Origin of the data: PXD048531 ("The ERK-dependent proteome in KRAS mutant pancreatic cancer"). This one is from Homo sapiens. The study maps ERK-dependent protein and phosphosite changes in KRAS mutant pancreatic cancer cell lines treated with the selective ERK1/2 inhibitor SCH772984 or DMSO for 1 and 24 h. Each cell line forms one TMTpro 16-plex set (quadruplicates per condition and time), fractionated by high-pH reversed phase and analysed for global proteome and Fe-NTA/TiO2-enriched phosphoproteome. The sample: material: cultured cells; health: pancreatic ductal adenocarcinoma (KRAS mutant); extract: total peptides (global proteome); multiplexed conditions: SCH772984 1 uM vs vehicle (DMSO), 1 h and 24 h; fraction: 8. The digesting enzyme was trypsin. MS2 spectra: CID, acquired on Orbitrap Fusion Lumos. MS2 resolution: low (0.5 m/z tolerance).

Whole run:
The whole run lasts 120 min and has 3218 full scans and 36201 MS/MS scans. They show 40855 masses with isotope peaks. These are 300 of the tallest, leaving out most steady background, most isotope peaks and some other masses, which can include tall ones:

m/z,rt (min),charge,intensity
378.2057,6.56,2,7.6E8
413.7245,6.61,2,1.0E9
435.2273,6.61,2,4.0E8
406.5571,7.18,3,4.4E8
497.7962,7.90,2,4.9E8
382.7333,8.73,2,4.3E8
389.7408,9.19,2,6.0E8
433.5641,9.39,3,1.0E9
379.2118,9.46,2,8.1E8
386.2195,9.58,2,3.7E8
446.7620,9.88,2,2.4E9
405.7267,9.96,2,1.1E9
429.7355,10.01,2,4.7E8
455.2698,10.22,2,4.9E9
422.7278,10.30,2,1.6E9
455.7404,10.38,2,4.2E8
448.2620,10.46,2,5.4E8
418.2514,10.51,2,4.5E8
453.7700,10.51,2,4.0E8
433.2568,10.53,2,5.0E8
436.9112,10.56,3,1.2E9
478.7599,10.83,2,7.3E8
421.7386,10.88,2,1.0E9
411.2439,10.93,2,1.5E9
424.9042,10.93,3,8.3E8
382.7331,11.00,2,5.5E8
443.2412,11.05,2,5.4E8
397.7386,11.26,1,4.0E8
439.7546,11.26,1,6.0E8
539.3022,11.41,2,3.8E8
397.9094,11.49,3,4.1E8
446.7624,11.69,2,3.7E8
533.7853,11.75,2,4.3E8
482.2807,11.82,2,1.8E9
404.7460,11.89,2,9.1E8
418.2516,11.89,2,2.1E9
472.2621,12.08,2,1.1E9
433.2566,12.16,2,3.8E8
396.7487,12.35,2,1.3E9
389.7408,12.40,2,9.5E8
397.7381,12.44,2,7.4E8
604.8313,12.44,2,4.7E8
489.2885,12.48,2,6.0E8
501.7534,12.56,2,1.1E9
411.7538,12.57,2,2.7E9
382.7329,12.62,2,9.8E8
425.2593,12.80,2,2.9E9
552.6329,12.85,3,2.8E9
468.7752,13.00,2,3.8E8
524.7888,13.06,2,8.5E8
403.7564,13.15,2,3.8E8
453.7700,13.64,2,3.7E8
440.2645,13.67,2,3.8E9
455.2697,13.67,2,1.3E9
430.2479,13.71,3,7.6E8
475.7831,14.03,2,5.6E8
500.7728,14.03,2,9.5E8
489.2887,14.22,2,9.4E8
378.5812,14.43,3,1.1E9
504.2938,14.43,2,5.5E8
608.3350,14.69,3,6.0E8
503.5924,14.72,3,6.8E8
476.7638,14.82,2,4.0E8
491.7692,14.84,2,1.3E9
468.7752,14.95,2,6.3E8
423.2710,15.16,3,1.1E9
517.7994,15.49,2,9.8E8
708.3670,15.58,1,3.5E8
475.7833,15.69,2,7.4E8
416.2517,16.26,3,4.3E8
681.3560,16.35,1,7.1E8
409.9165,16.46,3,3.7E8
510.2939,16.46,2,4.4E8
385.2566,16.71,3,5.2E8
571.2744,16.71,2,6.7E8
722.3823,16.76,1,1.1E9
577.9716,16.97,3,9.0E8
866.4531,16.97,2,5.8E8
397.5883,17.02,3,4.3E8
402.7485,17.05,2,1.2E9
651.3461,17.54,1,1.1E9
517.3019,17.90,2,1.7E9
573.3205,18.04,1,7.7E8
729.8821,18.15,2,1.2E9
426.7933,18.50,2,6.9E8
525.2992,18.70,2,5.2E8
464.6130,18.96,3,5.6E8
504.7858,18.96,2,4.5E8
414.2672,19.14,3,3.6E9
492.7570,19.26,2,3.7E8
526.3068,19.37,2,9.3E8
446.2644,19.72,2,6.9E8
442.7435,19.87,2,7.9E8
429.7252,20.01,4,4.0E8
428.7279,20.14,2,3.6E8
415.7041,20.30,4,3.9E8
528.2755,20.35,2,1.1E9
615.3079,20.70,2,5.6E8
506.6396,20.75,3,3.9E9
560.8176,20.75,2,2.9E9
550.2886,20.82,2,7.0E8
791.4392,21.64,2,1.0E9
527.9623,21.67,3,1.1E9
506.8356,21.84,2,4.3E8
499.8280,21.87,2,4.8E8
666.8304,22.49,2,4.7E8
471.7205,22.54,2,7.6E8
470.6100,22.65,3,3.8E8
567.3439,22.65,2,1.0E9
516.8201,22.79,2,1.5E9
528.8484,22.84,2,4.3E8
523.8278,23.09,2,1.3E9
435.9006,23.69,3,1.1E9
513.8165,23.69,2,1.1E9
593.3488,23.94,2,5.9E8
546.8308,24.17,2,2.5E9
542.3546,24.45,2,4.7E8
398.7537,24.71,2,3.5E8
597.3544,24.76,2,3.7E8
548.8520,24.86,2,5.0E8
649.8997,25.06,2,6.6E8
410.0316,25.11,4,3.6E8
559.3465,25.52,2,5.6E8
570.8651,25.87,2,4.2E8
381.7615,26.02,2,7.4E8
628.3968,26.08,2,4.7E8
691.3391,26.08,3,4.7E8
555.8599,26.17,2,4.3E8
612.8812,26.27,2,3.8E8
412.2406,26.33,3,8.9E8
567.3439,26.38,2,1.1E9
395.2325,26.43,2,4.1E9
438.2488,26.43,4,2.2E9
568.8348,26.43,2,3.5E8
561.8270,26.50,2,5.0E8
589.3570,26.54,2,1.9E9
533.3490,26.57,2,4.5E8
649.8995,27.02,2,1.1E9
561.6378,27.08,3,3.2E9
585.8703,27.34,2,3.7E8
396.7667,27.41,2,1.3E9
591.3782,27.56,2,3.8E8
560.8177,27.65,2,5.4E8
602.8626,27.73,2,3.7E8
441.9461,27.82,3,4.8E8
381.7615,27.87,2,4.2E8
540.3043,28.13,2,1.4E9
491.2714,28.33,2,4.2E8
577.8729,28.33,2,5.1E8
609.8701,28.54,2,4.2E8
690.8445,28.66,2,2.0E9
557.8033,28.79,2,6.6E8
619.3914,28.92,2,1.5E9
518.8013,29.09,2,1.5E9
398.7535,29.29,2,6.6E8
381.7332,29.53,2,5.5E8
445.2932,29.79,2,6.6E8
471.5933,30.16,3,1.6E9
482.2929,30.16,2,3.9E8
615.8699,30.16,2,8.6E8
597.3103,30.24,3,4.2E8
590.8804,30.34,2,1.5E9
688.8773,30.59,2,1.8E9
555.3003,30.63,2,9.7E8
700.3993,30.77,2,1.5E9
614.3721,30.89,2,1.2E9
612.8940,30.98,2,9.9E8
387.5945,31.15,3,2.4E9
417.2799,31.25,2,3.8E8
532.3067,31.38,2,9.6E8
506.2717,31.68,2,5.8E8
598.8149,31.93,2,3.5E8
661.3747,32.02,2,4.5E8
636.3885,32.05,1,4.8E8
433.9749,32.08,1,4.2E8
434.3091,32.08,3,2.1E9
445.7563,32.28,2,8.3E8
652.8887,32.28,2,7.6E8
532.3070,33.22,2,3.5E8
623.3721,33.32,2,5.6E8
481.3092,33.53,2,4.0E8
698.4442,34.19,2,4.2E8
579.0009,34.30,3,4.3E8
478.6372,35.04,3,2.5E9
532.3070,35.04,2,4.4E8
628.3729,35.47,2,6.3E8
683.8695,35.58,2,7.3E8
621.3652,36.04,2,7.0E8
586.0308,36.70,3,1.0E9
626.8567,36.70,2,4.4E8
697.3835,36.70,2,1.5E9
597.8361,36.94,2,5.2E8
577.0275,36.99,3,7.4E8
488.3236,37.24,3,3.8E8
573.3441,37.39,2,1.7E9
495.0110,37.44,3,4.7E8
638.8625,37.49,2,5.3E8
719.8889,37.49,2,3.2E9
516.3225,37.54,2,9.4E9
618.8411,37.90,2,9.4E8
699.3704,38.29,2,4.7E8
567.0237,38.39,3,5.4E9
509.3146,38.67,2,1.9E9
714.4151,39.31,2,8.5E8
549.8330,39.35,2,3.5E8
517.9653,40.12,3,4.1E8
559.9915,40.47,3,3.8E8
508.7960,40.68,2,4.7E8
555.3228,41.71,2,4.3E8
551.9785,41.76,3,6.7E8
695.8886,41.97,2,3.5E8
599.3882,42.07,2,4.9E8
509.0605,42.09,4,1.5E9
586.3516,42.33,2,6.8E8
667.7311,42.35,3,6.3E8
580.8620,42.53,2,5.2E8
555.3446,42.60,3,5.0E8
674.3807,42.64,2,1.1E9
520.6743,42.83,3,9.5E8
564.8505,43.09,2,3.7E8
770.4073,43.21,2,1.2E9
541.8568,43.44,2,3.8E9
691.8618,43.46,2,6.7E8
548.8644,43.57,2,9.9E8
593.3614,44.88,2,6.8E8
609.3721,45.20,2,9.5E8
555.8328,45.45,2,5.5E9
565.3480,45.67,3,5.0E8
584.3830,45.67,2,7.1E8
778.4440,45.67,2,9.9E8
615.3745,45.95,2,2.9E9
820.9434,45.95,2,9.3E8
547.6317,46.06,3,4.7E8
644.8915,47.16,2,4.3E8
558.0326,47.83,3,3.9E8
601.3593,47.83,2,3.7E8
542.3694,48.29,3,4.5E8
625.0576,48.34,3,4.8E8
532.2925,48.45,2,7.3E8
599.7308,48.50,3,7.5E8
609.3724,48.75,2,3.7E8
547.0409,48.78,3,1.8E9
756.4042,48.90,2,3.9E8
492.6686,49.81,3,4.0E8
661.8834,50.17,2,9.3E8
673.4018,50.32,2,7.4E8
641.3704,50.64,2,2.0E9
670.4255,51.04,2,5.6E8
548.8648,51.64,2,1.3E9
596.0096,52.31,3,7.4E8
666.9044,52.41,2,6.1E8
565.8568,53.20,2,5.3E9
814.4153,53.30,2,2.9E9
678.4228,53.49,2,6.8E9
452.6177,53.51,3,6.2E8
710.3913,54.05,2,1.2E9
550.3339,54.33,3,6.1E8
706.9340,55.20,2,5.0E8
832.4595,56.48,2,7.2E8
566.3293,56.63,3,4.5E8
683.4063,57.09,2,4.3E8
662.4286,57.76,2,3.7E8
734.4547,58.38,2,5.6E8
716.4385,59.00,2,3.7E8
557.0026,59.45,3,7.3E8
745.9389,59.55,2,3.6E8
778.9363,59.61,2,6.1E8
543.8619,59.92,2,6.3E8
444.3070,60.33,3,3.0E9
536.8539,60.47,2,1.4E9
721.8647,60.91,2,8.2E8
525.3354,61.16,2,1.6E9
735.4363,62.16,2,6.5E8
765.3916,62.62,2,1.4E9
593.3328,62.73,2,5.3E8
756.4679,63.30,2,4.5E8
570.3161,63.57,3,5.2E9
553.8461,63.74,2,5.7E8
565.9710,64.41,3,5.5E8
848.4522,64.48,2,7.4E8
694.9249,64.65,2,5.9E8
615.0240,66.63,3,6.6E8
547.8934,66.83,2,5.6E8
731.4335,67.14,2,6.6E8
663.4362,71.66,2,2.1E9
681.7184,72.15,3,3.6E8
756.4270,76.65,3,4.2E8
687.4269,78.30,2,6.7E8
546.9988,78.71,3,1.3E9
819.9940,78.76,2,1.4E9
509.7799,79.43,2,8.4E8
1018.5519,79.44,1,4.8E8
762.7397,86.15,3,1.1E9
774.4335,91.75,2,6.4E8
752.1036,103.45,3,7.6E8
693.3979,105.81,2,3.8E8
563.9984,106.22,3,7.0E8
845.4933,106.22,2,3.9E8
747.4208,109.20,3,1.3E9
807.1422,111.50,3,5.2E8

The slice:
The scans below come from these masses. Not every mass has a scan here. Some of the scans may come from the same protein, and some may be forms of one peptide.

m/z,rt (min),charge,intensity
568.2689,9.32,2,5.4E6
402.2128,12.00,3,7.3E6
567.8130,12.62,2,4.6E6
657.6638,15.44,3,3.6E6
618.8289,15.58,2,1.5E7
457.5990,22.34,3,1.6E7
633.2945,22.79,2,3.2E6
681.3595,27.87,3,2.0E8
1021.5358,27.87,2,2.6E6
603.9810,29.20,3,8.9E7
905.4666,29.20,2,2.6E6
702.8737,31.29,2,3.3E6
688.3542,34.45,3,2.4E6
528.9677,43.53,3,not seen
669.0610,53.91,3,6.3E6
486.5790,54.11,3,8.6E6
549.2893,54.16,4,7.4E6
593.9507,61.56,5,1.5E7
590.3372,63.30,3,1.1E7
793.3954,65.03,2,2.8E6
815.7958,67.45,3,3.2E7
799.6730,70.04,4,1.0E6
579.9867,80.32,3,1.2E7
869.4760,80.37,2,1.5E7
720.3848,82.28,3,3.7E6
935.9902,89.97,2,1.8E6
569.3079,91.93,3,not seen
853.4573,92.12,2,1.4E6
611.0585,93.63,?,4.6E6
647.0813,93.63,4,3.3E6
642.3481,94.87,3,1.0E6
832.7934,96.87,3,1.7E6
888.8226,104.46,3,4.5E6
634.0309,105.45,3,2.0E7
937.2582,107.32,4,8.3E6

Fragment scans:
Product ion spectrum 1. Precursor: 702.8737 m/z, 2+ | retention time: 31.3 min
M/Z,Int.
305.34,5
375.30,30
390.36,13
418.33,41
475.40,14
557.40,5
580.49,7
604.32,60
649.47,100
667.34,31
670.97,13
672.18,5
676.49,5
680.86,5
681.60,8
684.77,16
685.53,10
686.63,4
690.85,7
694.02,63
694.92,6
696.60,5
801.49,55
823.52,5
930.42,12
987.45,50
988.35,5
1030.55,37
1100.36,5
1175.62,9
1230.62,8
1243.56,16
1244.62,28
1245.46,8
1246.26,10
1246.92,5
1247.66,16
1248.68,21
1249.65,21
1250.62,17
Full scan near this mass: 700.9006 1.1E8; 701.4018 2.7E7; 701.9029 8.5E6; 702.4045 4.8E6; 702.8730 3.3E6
Labelled peaks:
ion	m/z
precursor-H2O^2	694.02
y5	604.32
b5	801.49
y9	987.45
b1	418.33
b7	1030.55
y3	375.30
b2	475.40
a1	390.36
y8	930.42
b9	1230.62
y9 isotope	988.35
Suggested sequence: [TMTpro]-LGPNDNDTVR
Reliability: confident, 99%
From: E3 ubiquitin-protein ligase SMURF2 (SMURF2, Q9HAU4)

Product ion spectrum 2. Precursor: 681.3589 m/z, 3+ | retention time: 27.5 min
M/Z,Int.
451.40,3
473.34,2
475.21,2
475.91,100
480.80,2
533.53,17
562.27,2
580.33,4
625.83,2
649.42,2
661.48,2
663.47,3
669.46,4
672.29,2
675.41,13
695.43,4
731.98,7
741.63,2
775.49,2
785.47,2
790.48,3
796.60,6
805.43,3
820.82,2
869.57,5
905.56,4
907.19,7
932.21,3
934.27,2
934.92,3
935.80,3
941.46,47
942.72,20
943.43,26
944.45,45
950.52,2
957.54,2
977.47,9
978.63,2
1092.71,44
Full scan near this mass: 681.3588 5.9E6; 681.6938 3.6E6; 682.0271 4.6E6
Labelled peaks:
ion	m/z
y5^2	475.91
b8	1092.71
y6^2	533.53
precursor-H2O^3	675.41
b7	977.47
b11^2	731.98
b12^2	796.60
y2	580.33
y3	695.43
y1	451.40
b4	661.48
b2	473.34
b7 isotope	978.63
b5	775.49
Suggested sequence: [TMTpro]-PASTNSDDVRDEK[TMTpro]
Reliability: confident, 99%
From: Glucose-6-phosphate 1-dehydrogenase (G6PD, P11413)

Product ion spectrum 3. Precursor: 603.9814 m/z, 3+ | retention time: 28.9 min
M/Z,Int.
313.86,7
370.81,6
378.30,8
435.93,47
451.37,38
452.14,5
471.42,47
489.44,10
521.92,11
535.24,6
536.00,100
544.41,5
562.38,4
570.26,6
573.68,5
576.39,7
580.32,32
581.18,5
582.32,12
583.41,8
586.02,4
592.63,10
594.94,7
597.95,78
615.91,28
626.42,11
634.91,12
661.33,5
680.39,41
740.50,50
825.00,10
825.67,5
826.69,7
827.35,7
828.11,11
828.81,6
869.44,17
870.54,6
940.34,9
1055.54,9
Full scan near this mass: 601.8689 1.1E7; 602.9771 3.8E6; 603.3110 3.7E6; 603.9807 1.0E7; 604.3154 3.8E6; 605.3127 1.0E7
Labelled peaks:
ion	m/z
b7^2	536.00
precursor-H2O^3	597.95
y3	740.50
b5^2	435.93
b9^2	680.39
y1	451.37
y2	580.32
b8^2	615.91
y4	869.44
b3	626.42
b2	489.44
y7^2	592.63
y5	940.34
y6	1055.54
b4^2	378.30
b3^2	313.86
y3^2	370.81
y2 isotope	581.18
y8^2	661.33
y2-H2O	562.38
Suggested sequence: [TMTpro]-LAHEDAEC[Carbamidomethyl]EK[TMTpro]
Reliability: confident, 99%
From: ATP-binding cassette sub-family F member 2 (ABCF2, Q9UG63)

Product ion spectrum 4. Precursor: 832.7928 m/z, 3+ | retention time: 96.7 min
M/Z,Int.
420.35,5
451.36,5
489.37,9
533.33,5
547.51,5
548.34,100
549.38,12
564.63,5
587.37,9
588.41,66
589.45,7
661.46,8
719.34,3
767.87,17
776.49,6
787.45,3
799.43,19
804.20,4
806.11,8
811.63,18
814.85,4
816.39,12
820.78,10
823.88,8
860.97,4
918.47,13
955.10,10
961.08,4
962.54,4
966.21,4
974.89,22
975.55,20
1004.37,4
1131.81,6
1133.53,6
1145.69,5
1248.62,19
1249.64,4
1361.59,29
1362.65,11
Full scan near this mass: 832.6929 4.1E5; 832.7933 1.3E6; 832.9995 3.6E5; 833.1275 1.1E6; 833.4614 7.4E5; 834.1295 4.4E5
Labelled peaks:
ion	m/z
y2	548.34
b3	588.41
b15^2	974.89
b14^2	918.47
y2 isotope	549.38
y14^2	955.10
y8-H2O^2	587.37
b2	489.37
y3	661.46
b3 isotope	589.45
b8	1145.69
y1	451.36
b13^2	860.97
y6	962.54
b15-H2O^2	966.21
b12-H2O^2	787.45
Suggested sequence: [TMTpro]-AIVPPYSLC[Carbamidomethyl]QTGEDLPK[TMTpro]
Reliability: confident, 99%
From: OTU domain-containing protein 4 (OTUD4, Q01804)

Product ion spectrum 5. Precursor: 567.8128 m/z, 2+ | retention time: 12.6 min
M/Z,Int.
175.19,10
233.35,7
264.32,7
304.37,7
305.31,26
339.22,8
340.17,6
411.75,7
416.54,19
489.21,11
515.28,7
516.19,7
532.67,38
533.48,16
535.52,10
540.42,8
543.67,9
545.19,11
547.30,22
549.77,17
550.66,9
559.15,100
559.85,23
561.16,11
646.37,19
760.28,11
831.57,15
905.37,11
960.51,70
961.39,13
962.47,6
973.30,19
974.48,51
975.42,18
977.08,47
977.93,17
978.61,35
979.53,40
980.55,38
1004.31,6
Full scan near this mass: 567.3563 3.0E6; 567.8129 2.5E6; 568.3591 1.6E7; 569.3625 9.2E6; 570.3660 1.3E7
Labelled peaks:
ion	m/z
precursor-H2O^2	559.15
b6	960.51
b3	646.37
b5	831.57
b6 isotope	961.39
b4	760.28
y4	489.21
y1	175.19
y2	304.37
b2-H2O	515.28
Suggested sequence: [TMTpro]-NNLNAER
Reliability: confident, 98%
From: Adenomatous polyposis coli protein (APC, P25054)

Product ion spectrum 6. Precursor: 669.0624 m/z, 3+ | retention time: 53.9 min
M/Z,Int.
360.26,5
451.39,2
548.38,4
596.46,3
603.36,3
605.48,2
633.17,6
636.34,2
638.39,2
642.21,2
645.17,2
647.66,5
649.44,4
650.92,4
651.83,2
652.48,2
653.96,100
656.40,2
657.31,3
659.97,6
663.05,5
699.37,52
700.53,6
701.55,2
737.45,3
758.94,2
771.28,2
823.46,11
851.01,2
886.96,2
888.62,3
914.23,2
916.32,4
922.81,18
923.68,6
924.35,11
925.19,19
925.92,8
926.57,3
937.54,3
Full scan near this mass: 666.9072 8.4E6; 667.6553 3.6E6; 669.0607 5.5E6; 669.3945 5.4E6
Labelled peaks:
ion	m/z
b7^2	653.96
y6	699.37
b10^2	823.46
y6 isotope	700.53
y3	360.26
b12^2	916.32
y11^2	737.45
b6^2	596.46
b3	603.36
b9^2	758.94
Suggested sequence: [TMTpro]-NIAVGK[TMTpro]DPLEGQR
Reliability: confident, 99%
From: AH receptor-interacting protein (AIP, O00170)

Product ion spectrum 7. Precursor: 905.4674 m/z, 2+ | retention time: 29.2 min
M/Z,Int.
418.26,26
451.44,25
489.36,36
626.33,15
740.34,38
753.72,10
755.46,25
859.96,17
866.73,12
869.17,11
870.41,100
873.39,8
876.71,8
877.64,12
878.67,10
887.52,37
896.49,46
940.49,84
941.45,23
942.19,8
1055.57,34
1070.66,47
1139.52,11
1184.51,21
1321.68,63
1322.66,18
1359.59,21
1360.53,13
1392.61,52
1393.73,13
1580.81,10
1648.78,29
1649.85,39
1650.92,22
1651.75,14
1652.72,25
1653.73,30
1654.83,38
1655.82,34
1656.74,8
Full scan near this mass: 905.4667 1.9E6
The same neutral mass as scan 3, in a different charge state and at about the same time. Recurring here: that scan's b2, b3, y1, y3, y5 and y6.
Labelled peaks:
ion	m/z
b5	870.41
y5	940.49
y8	1321.68
y9	1392.61
b7	1070.66
precursor-H2O^2	896.49
y3	740.34
b2	489.36
y6	1055.57
b1	418.26
y1	451.44
b4	755.46
y7	1184.51
b9	1359.59
y8 isotope	1322.66
b3	626.33
b9 isotope	1360.53
y9 isotope	1393.73
Suggested sequence: [TMTpro]-LAHEDAEC[Carbamidomethyl]EK[TMTpro]
Reliability: confident, 99%
From: ATP-binding cassette sub-family F member 2 (ABCF2, Q9UG63)

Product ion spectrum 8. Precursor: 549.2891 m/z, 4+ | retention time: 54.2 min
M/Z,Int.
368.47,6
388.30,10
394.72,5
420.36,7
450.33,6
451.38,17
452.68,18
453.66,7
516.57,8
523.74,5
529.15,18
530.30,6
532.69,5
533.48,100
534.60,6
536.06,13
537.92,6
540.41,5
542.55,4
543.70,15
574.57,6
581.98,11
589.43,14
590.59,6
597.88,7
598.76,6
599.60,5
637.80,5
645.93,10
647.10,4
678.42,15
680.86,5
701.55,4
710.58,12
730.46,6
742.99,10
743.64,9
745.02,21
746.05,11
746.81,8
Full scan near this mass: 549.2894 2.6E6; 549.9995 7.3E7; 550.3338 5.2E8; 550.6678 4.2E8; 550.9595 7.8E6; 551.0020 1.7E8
Labelled peaks:
ion	m/z
y1	451.38
b2	589.43
y9^2	710.58
y7^2 or y11^3	581.98
y8^2	645.93
b3^2 or y7^3	388.30
b9^2	730.46
b2 isotope	590.59
Suggested sequence: [TMTpro]-FHWEQDQIAHM[Oxidation]K[TMTpro]
Reliability: confident, 99%
From: ATP-binding cassette sub-family F member 2 (ABCF2, Q9UG63)

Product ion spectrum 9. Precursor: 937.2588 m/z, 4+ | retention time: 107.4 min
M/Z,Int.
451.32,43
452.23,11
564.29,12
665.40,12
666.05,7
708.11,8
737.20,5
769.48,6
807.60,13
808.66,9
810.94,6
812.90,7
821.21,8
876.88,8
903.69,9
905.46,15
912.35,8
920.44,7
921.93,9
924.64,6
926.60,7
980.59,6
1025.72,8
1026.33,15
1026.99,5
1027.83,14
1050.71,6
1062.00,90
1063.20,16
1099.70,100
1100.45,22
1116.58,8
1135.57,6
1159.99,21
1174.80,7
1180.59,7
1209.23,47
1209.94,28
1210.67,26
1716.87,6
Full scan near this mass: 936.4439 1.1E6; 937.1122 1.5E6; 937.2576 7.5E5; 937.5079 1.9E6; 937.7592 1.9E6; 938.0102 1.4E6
Labelled peaks: none
Suggested sequence: no confident match

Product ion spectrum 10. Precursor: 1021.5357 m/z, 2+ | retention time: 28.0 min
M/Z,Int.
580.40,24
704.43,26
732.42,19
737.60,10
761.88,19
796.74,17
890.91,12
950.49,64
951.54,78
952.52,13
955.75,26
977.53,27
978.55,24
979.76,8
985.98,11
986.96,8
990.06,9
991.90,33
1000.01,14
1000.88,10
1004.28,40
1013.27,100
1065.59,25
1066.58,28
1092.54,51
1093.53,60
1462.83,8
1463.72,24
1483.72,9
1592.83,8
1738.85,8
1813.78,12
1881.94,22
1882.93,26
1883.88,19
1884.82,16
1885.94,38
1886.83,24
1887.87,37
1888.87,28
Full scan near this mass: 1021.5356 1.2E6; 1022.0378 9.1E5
Same neutral mass as scan 2, in a different charge state. The peaks in common include scan 2's b7, b8 and y2.
Labelled peaks:
ion	m/z
y5	950.49
b8	1092.54
b7	977.53
y6	1065.59
y2	580.40
b11	1462.83
Suggested sequence: [TMTpro]-PASTNSDDVRDEK[TMTpro]
Reliability: likely, 75%
From: Glucose-6-phosphate 1-dehydrogenase (G6PD, P11413), if the peptide is right

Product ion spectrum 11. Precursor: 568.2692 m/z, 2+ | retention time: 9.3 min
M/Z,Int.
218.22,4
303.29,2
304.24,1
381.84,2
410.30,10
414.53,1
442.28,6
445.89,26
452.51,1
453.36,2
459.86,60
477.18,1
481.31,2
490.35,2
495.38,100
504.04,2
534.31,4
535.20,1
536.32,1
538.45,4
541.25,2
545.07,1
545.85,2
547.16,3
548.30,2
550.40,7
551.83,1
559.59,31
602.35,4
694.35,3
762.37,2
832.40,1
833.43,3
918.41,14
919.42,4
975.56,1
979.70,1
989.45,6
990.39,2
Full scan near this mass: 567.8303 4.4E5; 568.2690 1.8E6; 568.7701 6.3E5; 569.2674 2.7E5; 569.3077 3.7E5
Labelled peaks:
ion	m/z
b6^2	495.38
b5^2	459.86
precursor-H2O^2	559.59
b5	918.41
b4^2	410.30
b1	442.28
b6	989.45
y2	218.22
b2	602.35
y5	534.31
b5 isotope	919.42
y6	694.35
b6 isotope	990.39
y5 isotope	535.20
Suggested sequence: [TMTpro]-HC[Carbamidomethyl]C[Carbamidomethyl]GVAQ
Reliability: confident, 99%
From: AH receptor-interacting protein (AIP, O00170)

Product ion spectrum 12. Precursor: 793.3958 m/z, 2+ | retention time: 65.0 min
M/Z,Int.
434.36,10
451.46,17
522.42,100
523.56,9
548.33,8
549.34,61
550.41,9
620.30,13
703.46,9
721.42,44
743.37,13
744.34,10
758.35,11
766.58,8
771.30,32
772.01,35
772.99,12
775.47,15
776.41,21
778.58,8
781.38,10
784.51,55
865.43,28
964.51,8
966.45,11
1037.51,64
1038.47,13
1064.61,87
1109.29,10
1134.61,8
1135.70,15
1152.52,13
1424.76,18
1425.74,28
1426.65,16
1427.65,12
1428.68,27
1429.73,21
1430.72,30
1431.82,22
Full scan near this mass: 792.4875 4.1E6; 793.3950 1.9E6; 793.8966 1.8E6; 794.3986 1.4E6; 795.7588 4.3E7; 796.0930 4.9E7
Labelled peaks:
ion	m/z
y4	522.42
b7	1064.61
y9	1037.51
b2	549.34
precursor-H2O^2	784.51
b4	721.42
y7	865.43
y3	451.46
b8	1135.70
b3	620.30
y10	1152.52
y9 isotope	1038.47
y8	966.45
b1	434.36
y4 isotope	523.56
b2 isotope	550.41
b4-H2O	703.46
y10-H2O	1134.61
Suggested sequence: [TMTpro]-EDATPMDAYLR
Reliability: confident, 99%
From: OTU domain-containing protein 4 (OTUD4, Q01804)

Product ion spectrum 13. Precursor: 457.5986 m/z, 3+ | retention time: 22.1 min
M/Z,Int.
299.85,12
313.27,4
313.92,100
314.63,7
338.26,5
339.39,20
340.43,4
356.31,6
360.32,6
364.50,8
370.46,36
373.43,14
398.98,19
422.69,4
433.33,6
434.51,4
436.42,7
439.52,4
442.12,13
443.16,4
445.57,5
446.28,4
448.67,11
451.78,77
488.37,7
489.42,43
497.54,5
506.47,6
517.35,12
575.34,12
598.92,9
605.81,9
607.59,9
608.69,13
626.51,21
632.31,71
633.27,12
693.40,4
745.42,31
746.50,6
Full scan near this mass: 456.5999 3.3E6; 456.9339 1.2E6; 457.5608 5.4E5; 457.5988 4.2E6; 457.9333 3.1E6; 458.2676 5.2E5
Labelled peaks:
ion	m/z
b3^2	313.92
precursor-H2O^3	451.78
y6	632.31
b2	489.42
b4^2	370.46
y7	745.42
b3	626.51
b5^2	398.98
y7^2	373.43
y8^2 or b6^2	442.12
y5	575.34
y6 isotope	633.27
b9^2	598.92
y4	488.37
y7 isotope	746.50
b7^2	506.47
y3	360.32
Suggested sequence: [TMTpro]-ALHLGSQANR
Reliability: confident, 99%
From: Glucose-6-phosphate 1-dehydrogenase (G6PD, P11413)

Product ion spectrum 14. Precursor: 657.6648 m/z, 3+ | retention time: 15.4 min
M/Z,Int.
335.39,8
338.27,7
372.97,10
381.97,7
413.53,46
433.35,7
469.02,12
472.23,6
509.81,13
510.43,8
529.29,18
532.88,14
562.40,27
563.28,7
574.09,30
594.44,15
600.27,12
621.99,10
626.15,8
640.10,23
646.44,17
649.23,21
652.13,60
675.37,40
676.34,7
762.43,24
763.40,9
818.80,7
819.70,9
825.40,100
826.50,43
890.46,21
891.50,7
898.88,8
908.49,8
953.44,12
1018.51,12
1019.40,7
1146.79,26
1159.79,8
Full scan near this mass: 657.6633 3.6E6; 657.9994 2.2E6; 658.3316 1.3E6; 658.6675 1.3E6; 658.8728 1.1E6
Labelled peaks:
ion	m/z
y7	825.40
y7^2	413.53
y7 isotope	826.50
b3	675.37
b7^2	574.09
b2	562.40
b4	762.43
b5	890.46
y11^2	649.23
y4	529.29
b6^2	509.81
y8	953.44
y5	600.27
b6	1018.51
b4 isotope	763.40
b13^2	898.88
b4^2	381.97
b3 isotope	676.34
b6 isotope	1019.40
b2 isotope	563.28
b12^2	818.80
b3^2	338.27
b5 isotope	891.50
b1	433.35
y3	472.23
Suggested sequence: [TMTpro]-QELSQQQPQAGHC[Carbamidomethyl]R
Reliability: confident, 99%
From: E3 ubiquitin-protein ligase SMURF2 (SMURF2, Q9HAU4)

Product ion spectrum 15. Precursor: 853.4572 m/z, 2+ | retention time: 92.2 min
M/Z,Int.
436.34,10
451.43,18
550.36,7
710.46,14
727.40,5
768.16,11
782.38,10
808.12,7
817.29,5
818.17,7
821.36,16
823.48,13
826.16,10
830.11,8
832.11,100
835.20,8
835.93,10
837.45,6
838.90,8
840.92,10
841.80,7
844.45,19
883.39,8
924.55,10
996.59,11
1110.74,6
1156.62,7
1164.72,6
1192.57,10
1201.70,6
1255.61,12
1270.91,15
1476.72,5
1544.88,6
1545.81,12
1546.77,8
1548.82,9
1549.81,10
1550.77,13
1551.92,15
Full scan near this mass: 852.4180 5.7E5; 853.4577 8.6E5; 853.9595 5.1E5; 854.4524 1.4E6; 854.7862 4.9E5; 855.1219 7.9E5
Labelled peaks:
ion	m/z
precursor-H2O^2	844.45
y1	451.43
y3	710.46
y4	823.48
b7	1255.61
b5	996.59
y5	924.55
b1	436.34
b3	782.38
b4	883.39
b6	1156.62
y2	550.36
y6	1110.74
Suggested sequence: [TMTpro]-MC[Carbamidomethyl]WTLC[Carbamidomethyl]VK[TMTpro]
Reliability: confident, 99%
From: Switch-associated protein 70 (SWAP70, Q9UH65)

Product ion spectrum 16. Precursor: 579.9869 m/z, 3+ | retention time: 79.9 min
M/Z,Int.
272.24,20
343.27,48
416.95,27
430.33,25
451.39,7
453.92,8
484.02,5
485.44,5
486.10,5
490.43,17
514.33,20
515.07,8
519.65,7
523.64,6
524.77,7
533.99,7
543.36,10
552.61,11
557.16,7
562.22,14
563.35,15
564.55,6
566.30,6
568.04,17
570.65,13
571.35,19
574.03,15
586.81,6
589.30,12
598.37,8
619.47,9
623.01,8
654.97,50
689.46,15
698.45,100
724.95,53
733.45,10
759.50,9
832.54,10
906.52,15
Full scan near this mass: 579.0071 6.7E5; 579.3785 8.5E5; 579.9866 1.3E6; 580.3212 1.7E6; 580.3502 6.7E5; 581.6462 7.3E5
Labelled peaks:
ion	m/z
b10^2	698.45
b11-H2O^2	724.95
b9^2	654.97
y3	343.27
b5^2	416.95
y4	430.33
y2	272.24
b6^2	490.43
precursor-H2O^3	574.03
y8	906.52
b10-H2O^2	689.46
b4	733.45
y5	543.36
b5	832.54
b3	619.47
y7	759.50
b8^2	598.37
y8^2	453.92
b7-H2O^2	524.77
b7^2	533.99
Suggested sequence: [TMTpro]-TNVNVFSELSAPR
Reliability: confident, 99%
From: Retinoic acid-induced protein 3 (GPRC5A, Q8NFJ5)

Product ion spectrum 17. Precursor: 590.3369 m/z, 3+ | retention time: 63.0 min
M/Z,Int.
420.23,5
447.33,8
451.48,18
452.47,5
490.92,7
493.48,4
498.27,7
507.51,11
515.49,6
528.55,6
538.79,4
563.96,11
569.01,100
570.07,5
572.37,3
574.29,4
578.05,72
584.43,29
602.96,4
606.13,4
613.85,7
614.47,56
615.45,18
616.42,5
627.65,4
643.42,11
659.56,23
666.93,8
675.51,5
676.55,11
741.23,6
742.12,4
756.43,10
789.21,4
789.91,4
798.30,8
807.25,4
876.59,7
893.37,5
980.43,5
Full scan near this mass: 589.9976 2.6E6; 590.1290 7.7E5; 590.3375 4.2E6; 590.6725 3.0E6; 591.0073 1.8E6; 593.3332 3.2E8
Labelled peaks:
ion	m/z
precursor-H2O^3	584.43
b6^2	507.51
y5	643.42
b7^2	563.96
y6	756.43
y7^2	447.33
b11^2	798.30
y8^2	490.92
y4	515.49
b1	420.23
y11^2	675.51
Suggested sequence: [TMTpro]-DQQLSHLQNLIR
Reliability: confident, 99%
From: Golgin subfamily B member 1 (GOLGB1, Q14789)

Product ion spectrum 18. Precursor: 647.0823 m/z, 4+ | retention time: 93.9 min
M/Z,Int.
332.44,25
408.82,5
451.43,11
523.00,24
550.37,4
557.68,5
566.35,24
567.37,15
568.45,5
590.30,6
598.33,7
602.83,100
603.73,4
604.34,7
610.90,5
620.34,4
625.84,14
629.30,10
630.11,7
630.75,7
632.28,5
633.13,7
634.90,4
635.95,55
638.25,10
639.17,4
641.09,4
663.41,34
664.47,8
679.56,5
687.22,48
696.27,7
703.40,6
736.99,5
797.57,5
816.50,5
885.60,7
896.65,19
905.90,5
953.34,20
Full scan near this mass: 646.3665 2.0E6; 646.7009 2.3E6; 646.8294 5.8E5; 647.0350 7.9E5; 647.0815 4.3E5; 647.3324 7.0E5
Labelled peaks:
ion	m/z
y3	663.41
y3^2	332.44
y2	566.35
b13-H2O^2	896.65
y1	451.43
y3 isotope	664.47
y12^2	885.60
b4	703.40
b3	590.30
b11^2	797.57
b5	816.50
Suggested sequence: [TMTpro]-GDILLDENC[Carbamidomethyl]C[Carbamidomethyl]VESLPDK[TMTpro]
Reliability: probable, 90%
From: Switch-associated protein 70 (SWAP70, Q9UH65)

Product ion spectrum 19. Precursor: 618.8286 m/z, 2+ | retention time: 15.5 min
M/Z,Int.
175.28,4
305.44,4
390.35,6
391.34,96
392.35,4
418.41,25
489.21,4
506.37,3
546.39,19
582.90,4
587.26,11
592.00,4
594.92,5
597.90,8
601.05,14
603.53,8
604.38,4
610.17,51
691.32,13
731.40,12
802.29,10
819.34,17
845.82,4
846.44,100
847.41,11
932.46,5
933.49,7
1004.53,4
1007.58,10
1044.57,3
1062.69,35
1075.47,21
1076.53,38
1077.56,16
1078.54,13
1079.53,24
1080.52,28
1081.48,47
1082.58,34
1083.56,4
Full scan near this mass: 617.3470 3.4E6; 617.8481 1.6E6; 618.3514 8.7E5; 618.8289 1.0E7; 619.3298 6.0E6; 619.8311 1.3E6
Labelled peaks:
ion	m/z
b5	846.44
y3	391.34
precursor-H2O^2	610.17
b7	1062.69
b1	418.41
b2	546.39
y7	819.34
y6	691.32
b4	731.40
b5 isotope	847.41
y7-NH3	802.29
b3	603.53
b6	933.49
a1	390.35
y1	175.28
b3 isotope	604.38
y4-NH3	489.21
y3 isotope	392.35
b7-H2O	1044.57
y4	506.37
Suggested sequence: [TMTpro]-LQGQDSER
Reliability: confident, 99%
From: Protein kinase C and casein kinase substrate in neurons protein 3 (PACSIN3, Q9UKS6)

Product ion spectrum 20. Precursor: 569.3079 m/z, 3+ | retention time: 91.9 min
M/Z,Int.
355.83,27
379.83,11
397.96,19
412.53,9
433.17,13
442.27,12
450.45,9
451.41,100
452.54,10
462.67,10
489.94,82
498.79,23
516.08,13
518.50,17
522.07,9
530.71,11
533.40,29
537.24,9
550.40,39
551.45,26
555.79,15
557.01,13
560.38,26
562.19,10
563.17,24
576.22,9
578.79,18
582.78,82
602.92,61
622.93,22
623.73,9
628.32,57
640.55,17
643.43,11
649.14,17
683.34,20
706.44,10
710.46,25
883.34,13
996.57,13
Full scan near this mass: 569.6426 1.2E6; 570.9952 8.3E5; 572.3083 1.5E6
The same neutral mass as scan 15, in a different charge state and at about the same time. Recurring here: that scan's b4, b5, y1, y2 and y3.
Labelled peaks:
ion	m/z
y1	451.41
b5-H2O^2	489.94
b7^2	628.32
y2	550.40
y2-NH3	533.40
y3^2	355.83
y3	710.46
b5^2	498.79
b6^2	578.79
y6^2	555.79
b5	996.57
b4	883.34
b4^2	442.27
y1 isotope	452.54
y4^2	412.53
Suggested sequence: [TMTpro]-MC[Carbamidomethyl]WTLC[Carbamidomethyl]VK[TMTpro]
Reliability: confident, 99%
From: Switch-associated protein 70 (SWAP70, Q9UH65)

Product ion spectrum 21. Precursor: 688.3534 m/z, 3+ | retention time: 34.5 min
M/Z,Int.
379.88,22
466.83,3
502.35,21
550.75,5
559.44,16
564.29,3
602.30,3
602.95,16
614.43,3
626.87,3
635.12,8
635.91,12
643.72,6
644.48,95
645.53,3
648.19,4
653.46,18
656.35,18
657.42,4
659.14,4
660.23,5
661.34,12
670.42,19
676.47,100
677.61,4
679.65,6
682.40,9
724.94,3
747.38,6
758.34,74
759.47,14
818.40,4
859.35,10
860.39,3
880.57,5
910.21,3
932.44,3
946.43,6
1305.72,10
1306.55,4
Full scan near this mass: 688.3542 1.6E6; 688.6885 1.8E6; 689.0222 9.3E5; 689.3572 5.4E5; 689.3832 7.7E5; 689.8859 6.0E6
Labelled peaks:
ion	m/z
b11-H2O^2	644.48
y6	758.34
y6^2	379.88
b8^2 or b2-H2O	502.35
b11^2	653.46
b9^2	559.44
b10^2	602.95
y6 isotope	759.47
y5	661.34
b11	1305.72
y7	859.35
precursor-H2O^3	682.40
y8	946.43
b5	747.38
b15^2	880.57
b6	818.40
b4	648.19
b11 isotope	1306.55
y4	564.29
y7 isotope	860.39
b7	932.44
y11-H2O^2	614.43
Suggested sequence: [TMTpro]-SQGAVANANSTPPPYER
Reliability: confident, 99%
From: RNA-binding protein 14 (RBM14, Q96PK6)

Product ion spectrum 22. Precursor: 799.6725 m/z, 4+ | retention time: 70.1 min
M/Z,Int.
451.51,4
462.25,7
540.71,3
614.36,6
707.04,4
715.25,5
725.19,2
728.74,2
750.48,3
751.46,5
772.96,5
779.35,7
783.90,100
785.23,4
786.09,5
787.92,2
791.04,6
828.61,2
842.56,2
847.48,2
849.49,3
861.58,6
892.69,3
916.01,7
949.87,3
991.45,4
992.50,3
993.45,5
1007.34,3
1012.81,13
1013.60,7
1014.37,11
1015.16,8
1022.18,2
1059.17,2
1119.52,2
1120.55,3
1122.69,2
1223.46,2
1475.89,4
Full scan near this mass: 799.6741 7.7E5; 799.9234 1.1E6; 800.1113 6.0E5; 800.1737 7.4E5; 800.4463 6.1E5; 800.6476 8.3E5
Labelled peaks:
ion	m/z
b13-NH3^2	1012.81
y14-H2O^2 or y14-NH3^2	1014.37
y2	614.36
y3	751.46
y1	451.51
b10^2	828.61
b16^2	1223.46
Suggested sequence: [TMTpro]-K[TMTpro]LTEAM[Oxidation]GGGWQQEQFEHYK[TMTpro]
Reliability: confident, 98%
From: Switch-associated protein 70 (SWAP70, Q9UH65)

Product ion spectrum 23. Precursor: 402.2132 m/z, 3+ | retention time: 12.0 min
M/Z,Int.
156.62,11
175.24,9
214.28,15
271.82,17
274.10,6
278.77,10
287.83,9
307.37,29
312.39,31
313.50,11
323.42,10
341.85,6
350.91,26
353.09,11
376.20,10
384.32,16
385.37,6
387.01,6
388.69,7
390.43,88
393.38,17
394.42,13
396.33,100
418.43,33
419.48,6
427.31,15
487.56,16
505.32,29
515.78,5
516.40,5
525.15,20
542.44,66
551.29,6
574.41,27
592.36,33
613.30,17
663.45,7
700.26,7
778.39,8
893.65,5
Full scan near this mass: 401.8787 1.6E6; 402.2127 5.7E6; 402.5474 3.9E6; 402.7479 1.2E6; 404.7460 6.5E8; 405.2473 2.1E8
Labelled peaks:
ion	m/z
precursor-H2O^3	396.33
a1	390.43
y4	542.44
b3	592.36
b1	418.43
y2	312.39
y5^2	307.37
b2	505.32
b3-H2O	574.41
y6^2	350.91
y5	613.30
y4^2	271.82
b2-H2O	487.56
y3	427.31
y3^2	214.28
y2^2	156.62
b4-H2O^2	323.42
y1	175.24
b5	778.39
b4	663.45
y6	700.26
y6-H2O^2	341.85
b1 isotope	419.48
b6	893.65
b7^2	515.78
Suggested sequence: [TMTpro]-LSSADDHR
Reliability: confident, 99%
From: Heat shock 70 kDa protein 13 (HSPA13, P48723)

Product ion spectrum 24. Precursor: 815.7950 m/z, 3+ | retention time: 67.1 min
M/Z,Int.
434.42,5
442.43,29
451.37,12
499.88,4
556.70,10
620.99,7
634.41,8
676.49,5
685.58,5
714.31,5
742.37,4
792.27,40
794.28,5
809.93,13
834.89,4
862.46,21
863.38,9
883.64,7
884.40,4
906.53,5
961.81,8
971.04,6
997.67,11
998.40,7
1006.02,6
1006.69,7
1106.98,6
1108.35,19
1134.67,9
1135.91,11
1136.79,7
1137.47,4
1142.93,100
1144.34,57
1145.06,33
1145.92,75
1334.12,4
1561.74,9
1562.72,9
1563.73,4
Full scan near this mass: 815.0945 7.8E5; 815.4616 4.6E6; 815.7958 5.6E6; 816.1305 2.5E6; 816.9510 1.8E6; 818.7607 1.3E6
Labelled peaks: none
Suggested sequence: none found

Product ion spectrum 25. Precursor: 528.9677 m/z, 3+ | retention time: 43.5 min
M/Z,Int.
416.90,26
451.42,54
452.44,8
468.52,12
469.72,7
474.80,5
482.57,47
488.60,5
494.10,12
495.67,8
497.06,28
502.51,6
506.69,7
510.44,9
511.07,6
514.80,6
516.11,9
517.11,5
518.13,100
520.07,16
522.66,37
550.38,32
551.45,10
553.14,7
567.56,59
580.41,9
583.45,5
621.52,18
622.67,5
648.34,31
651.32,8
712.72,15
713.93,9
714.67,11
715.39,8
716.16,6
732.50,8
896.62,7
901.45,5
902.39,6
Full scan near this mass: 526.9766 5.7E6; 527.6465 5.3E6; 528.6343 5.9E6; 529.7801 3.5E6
Labelled peaks:
ion	m/z
b10^2	518.13
b11^2	567.56
y1	451.42
y2	550.38
y2 isotope	551.45
y1 isotope	452.44
Suggested sequence: [Acetyl]-SNPGGRRNGPVK[TMTpro]
Reliability: unlikely, 35%
Also possible: [TMTpro]-HFGGEMAVK[TMTpro] at M+1 [unlikely, 15%]
From: E3 ubiquitin-protein ligase SMURF2 (SMURF2, Q9HAU4), if the peptide is right

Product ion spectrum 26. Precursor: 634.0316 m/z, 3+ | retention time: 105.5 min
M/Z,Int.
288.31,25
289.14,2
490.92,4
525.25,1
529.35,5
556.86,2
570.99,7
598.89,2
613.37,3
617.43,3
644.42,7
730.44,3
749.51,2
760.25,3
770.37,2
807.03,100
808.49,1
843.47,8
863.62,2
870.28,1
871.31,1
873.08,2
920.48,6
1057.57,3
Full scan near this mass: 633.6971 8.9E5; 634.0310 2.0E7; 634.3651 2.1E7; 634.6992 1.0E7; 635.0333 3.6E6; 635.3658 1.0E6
Labelled peaks:
ion	m/z
b11^2	807.03
y2	288.31
b5	843.47
b7^2	570.99
b8^2	644.42
y7	920.48
y8^2	529.35
b6^2	490.92
b4	730.44
y5	613.37
b3	617.43
y8	1057.57
Suggested sequence: [TMTpro]-ALQLLHC[Carbamidomethyl]FPLDIR
Reliability: confident, 99%
From: Ubiquitin-like modifier-activating enzyme 6 (UBA6, A0AVT1)

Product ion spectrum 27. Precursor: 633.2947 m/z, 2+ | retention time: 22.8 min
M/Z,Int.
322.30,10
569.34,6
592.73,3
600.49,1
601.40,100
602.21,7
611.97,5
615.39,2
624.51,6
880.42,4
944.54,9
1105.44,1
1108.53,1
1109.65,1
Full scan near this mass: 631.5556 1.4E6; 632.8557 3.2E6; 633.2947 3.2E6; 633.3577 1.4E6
Labelled peaks:
ion	m/z
y2	322.30
b5	944.54
precursor-H2O^2	624.51
Suggested sequence: [TMTpro]-TM[Oxidation]M[Oxidation]EDFR
Reliability: unlikely, 25%
From: Eukaryotic translation initiation factor 3 subunit B (EIF3B, P55884), if the peptide is right

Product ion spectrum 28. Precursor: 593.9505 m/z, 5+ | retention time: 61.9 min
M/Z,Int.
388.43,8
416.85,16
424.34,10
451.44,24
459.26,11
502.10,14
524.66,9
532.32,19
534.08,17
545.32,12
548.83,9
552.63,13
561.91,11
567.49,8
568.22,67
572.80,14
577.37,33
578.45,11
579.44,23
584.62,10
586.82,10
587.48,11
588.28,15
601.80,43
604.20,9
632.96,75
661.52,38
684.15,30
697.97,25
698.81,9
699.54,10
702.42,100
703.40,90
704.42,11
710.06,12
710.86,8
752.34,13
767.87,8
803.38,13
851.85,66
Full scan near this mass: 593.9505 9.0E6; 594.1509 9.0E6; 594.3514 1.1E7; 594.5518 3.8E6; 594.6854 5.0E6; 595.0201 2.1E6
Labelled peaks: none
Suggested sequence: not identified

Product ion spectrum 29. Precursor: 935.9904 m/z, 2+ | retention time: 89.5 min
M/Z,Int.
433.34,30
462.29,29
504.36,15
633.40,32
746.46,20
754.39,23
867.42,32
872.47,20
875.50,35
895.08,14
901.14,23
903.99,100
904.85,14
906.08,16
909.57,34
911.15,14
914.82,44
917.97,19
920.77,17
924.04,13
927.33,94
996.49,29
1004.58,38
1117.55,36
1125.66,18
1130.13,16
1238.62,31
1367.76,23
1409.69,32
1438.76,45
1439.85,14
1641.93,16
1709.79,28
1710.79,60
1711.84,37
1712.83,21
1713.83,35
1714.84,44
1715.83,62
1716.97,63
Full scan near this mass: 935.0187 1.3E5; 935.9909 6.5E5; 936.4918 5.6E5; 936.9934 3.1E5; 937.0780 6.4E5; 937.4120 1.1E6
Labelled peaks:
ion	m/z
precursor-H2O^2	927.33
y12	1438.76
b6	1004.58
b7	1117.55
b5	875.50
b3	633.40
y7	867.42
b9	1409.69
y10	1238.62
b1	433.34
y8	996.49
y4	462.29
y6	754.39
y11	1367.76
b4	746.46
y9	1125.66
b2	504.36
y12 isotope	1439.85
Suggested sequence: [TMTpro]-QAELEEIYESSIR
Reliability: confident, 99%
From: Adhesion G protein-coupled receptor E5 (ADGRE5, P48960)

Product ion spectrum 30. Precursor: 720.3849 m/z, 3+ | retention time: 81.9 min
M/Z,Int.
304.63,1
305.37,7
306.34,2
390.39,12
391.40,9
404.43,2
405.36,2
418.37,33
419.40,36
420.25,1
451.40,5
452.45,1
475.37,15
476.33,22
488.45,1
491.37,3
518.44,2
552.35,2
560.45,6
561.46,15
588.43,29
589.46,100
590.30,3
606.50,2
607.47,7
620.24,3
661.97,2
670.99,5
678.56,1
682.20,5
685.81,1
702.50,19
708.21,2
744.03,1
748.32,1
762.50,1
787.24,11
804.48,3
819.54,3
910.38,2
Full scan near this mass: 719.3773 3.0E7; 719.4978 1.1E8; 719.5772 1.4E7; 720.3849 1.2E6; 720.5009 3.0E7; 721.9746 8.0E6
Labelled peaks:
ion	m/z
b8^2	670.99
y1	451.40
b2	491.37
y5	819.54
b11^2	804.48
b7^2	620.24
y2	552.35
b8-H2O^2	661.97
y1 isotope	452.45
Suggested sequence: [TMTpro]-DAHWFYDTPGITK[TMTpro]
Reliability: probable, 90%
From: Nitric oxide-associated protein 1 (NOA1, Q8NC60)

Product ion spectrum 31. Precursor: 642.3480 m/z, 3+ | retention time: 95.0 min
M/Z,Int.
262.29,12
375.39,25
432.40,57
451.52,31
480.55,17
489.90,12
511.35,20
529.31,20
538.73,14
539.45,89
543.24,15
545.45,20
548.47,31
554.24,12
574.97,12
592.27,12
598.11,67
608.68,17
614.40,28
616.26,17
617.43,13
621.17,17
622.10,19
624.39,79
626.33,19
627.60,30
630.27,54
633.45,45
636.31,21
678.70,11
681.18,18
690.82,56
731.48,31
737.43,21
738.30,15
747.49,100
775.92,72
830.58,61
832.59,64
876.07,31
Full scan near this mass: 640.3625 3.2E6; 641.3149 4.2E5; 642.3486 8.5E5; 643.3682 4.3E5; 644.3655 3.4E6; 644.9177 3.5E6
Labelled peaks:
ion	m/z
b12^2 or b4-H2O	747.49
b8-H2O^2	539.45
b13^2	775.92
b9^2	598.11
b14^2	832.59
y8	830.58
y4	432.40
b11^2	690.82
y7	731.48
b15^2	876.07
b8^2	548.47
y3	375.39
y5	545.45
y2	262.29
Suggested sequence: [TMTpro]-TFPDGSSVVDAIGISR
Reliability: probable, 90%
From: LON peptidase N-terminal domain and RING finger protein 2 (LONRF2, Q1L5Z9)

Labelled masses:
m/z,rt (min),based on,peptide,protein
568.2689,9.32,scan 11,[TMTpro]-HC[Carbamidomethyl]C[Carbamidomethyl]GVAQ,AIP
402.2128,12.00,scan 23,[TMTpro]-LSSADDHR,HSPA13
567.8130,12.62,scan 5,[TMTpro]-NNLNAER,APC
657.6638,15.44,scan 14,[TMTpro]-QELSQQQPQAGHC[Carbamidomethyl]R,SMURF2
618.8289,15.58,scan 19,[TMTpro]-LQGQDSER,PACSIN3
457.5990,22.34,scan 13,[TMTpro]-ALHLGSQANR,G6PD
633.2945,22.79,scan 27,[TMTpro]-TM[Oxidation]M[Oxidation]EDFR (only a guess),"EIF3B, if the peptide is right"
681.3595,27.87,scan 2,[TMTpro]-PASTNSDDVRDEK[TMTpro],G6PD
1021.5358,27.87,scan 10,[TMTpro]-PASTNSDDVRDEK[TMTpro] (uncertain),"G6PD, if the peptide is right"
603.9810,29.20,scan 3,[TMTpro]-LAHEDAEC[Carbamidomethyl]EK[TMTpro],ABCF2
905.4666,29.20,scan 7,[TMTpro]-LAHEDAEC[Carbamidomethyl]EK[TMTpro],ABCF2
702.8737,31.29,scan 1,[TMTpro]-LGPNDNDTVR,SMURF2
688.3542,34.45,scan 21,[TMTpro]-SQGAVANANSTPPPYER,RBM14
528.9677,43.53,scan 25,[Acetyl]-SNPGGRRNGPVK[TMTpro] (only a guess),"SMURF2, if the peptide is right"
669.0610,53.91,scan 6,[TMTpro]-NIAVGK[TMTpro]DPLEGQR,AIP
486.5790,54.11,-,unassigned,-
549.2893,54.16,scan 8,[TMTpro]-FHWEQDQIAHM[Oxidation]K[TMTpro],ABCF2
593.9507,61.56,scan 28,unassigned,-
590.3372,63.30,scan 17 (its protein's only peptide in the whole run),[TMTpro]-DQQLSHLQNLIR,GOLGB1 (rests on one peptide)
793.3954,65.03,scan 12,[TMTpro]-EDATPMDAYLR,OTUD4
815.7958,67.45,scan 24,unassigned,-
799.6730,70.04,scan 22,[TMTpro]-K[TMTpro]LTEAM[Oxidation]GGGWQQEQFEHYK[TMTpro],SWAP70
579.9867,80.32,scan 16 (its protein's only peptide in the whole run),[TMTpro]-TNVNVFSELSAPR,GPRC5A (rests on one peptide)
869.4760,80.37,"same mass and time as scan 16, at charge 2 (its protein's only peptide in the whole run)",[TMTpro]-TNVNVFSELSAPR,GPRC5A (rests on one peptide)
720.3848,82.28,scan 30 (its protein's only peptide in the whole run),[TMTpro]-DAHWFYDTPGITK[TMTpro],NOA1 (rests on one peptide)
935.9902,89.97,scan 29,[TMTpro]-QAELEEIYESSIR,ADGRE5
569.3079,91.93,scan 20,[TMTpro]-MC[Carbamidomethyl]WTLC[Carbamidomethyl]VK[TMTpro],SWAP70
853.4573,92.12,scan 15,[TMTpro]-MC[Carbamidomethyl]WTLC[Carbamidomethyl]VK[TMTpro],SWAP70
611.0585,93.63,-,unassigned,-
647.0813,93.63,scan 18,[TMTpro]-GDILLDENC[Carbamidomethyl]C[Carbamidomethyl]VESLPDK[TMTpro],SWAP70
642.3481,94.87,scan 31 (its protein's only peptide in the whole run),[TMTpro]-TFPDGSSVVDAIGISR,LONRF2 (rests on one peptide)
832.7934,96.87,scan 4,[TMTpro]-AIVPPYSLC[Carbamidomethyl]QTGEDLPK[TMTpro],OTUD4
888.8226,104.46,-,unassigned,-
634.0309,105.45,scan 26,[TMTpro]-ALQLLHC[Carbamidomethyl]FPLDIR,UBA6
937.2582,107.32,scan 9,unassigned,-

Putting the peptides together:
- Scans 1 and 14: 2 peptides of E3 ubiquitin-protein ligase SMURF2 (SMURF2, Q9HAU4). These scans cover residues 120-129 and 381-394 of its 748 residues. Scan 25 may belong here too.
- Scans 2 and 13: 2 peptides of Glucose-6-phosphate 1-dehydrogenase (G6PD, P11413). These scans cover residues 127-136 and 276-288 of its 515 residues. Scan 10 may belong here too.
- Scans 3, 7 and 8: 2 peptides of ATP-binding cassette sub-family F member 2 (ABCF2, Q9UG63). These scans cover residues 179-188 and 328-339 of its 623 residues.
- Scans 4 and 12: 2 peptides of OTU domain-containing protein 4 (OTUD4, Q01804). These scans cover residues 20-30 and 678-694 of its 1114 residues.
- Scans 6 and 11: 2 peptides of AH receptor-interacting protein (AIP, O00170). These scans cover residues 107-126 of its 330 residues.
- Scans 15, 18, 20 and 22: 3 peptides of Switch-associated protein 70 (SWAP70, Q9UH65). These scans cover residues 93-100, 145-163 and 252-268 of its 585 residues.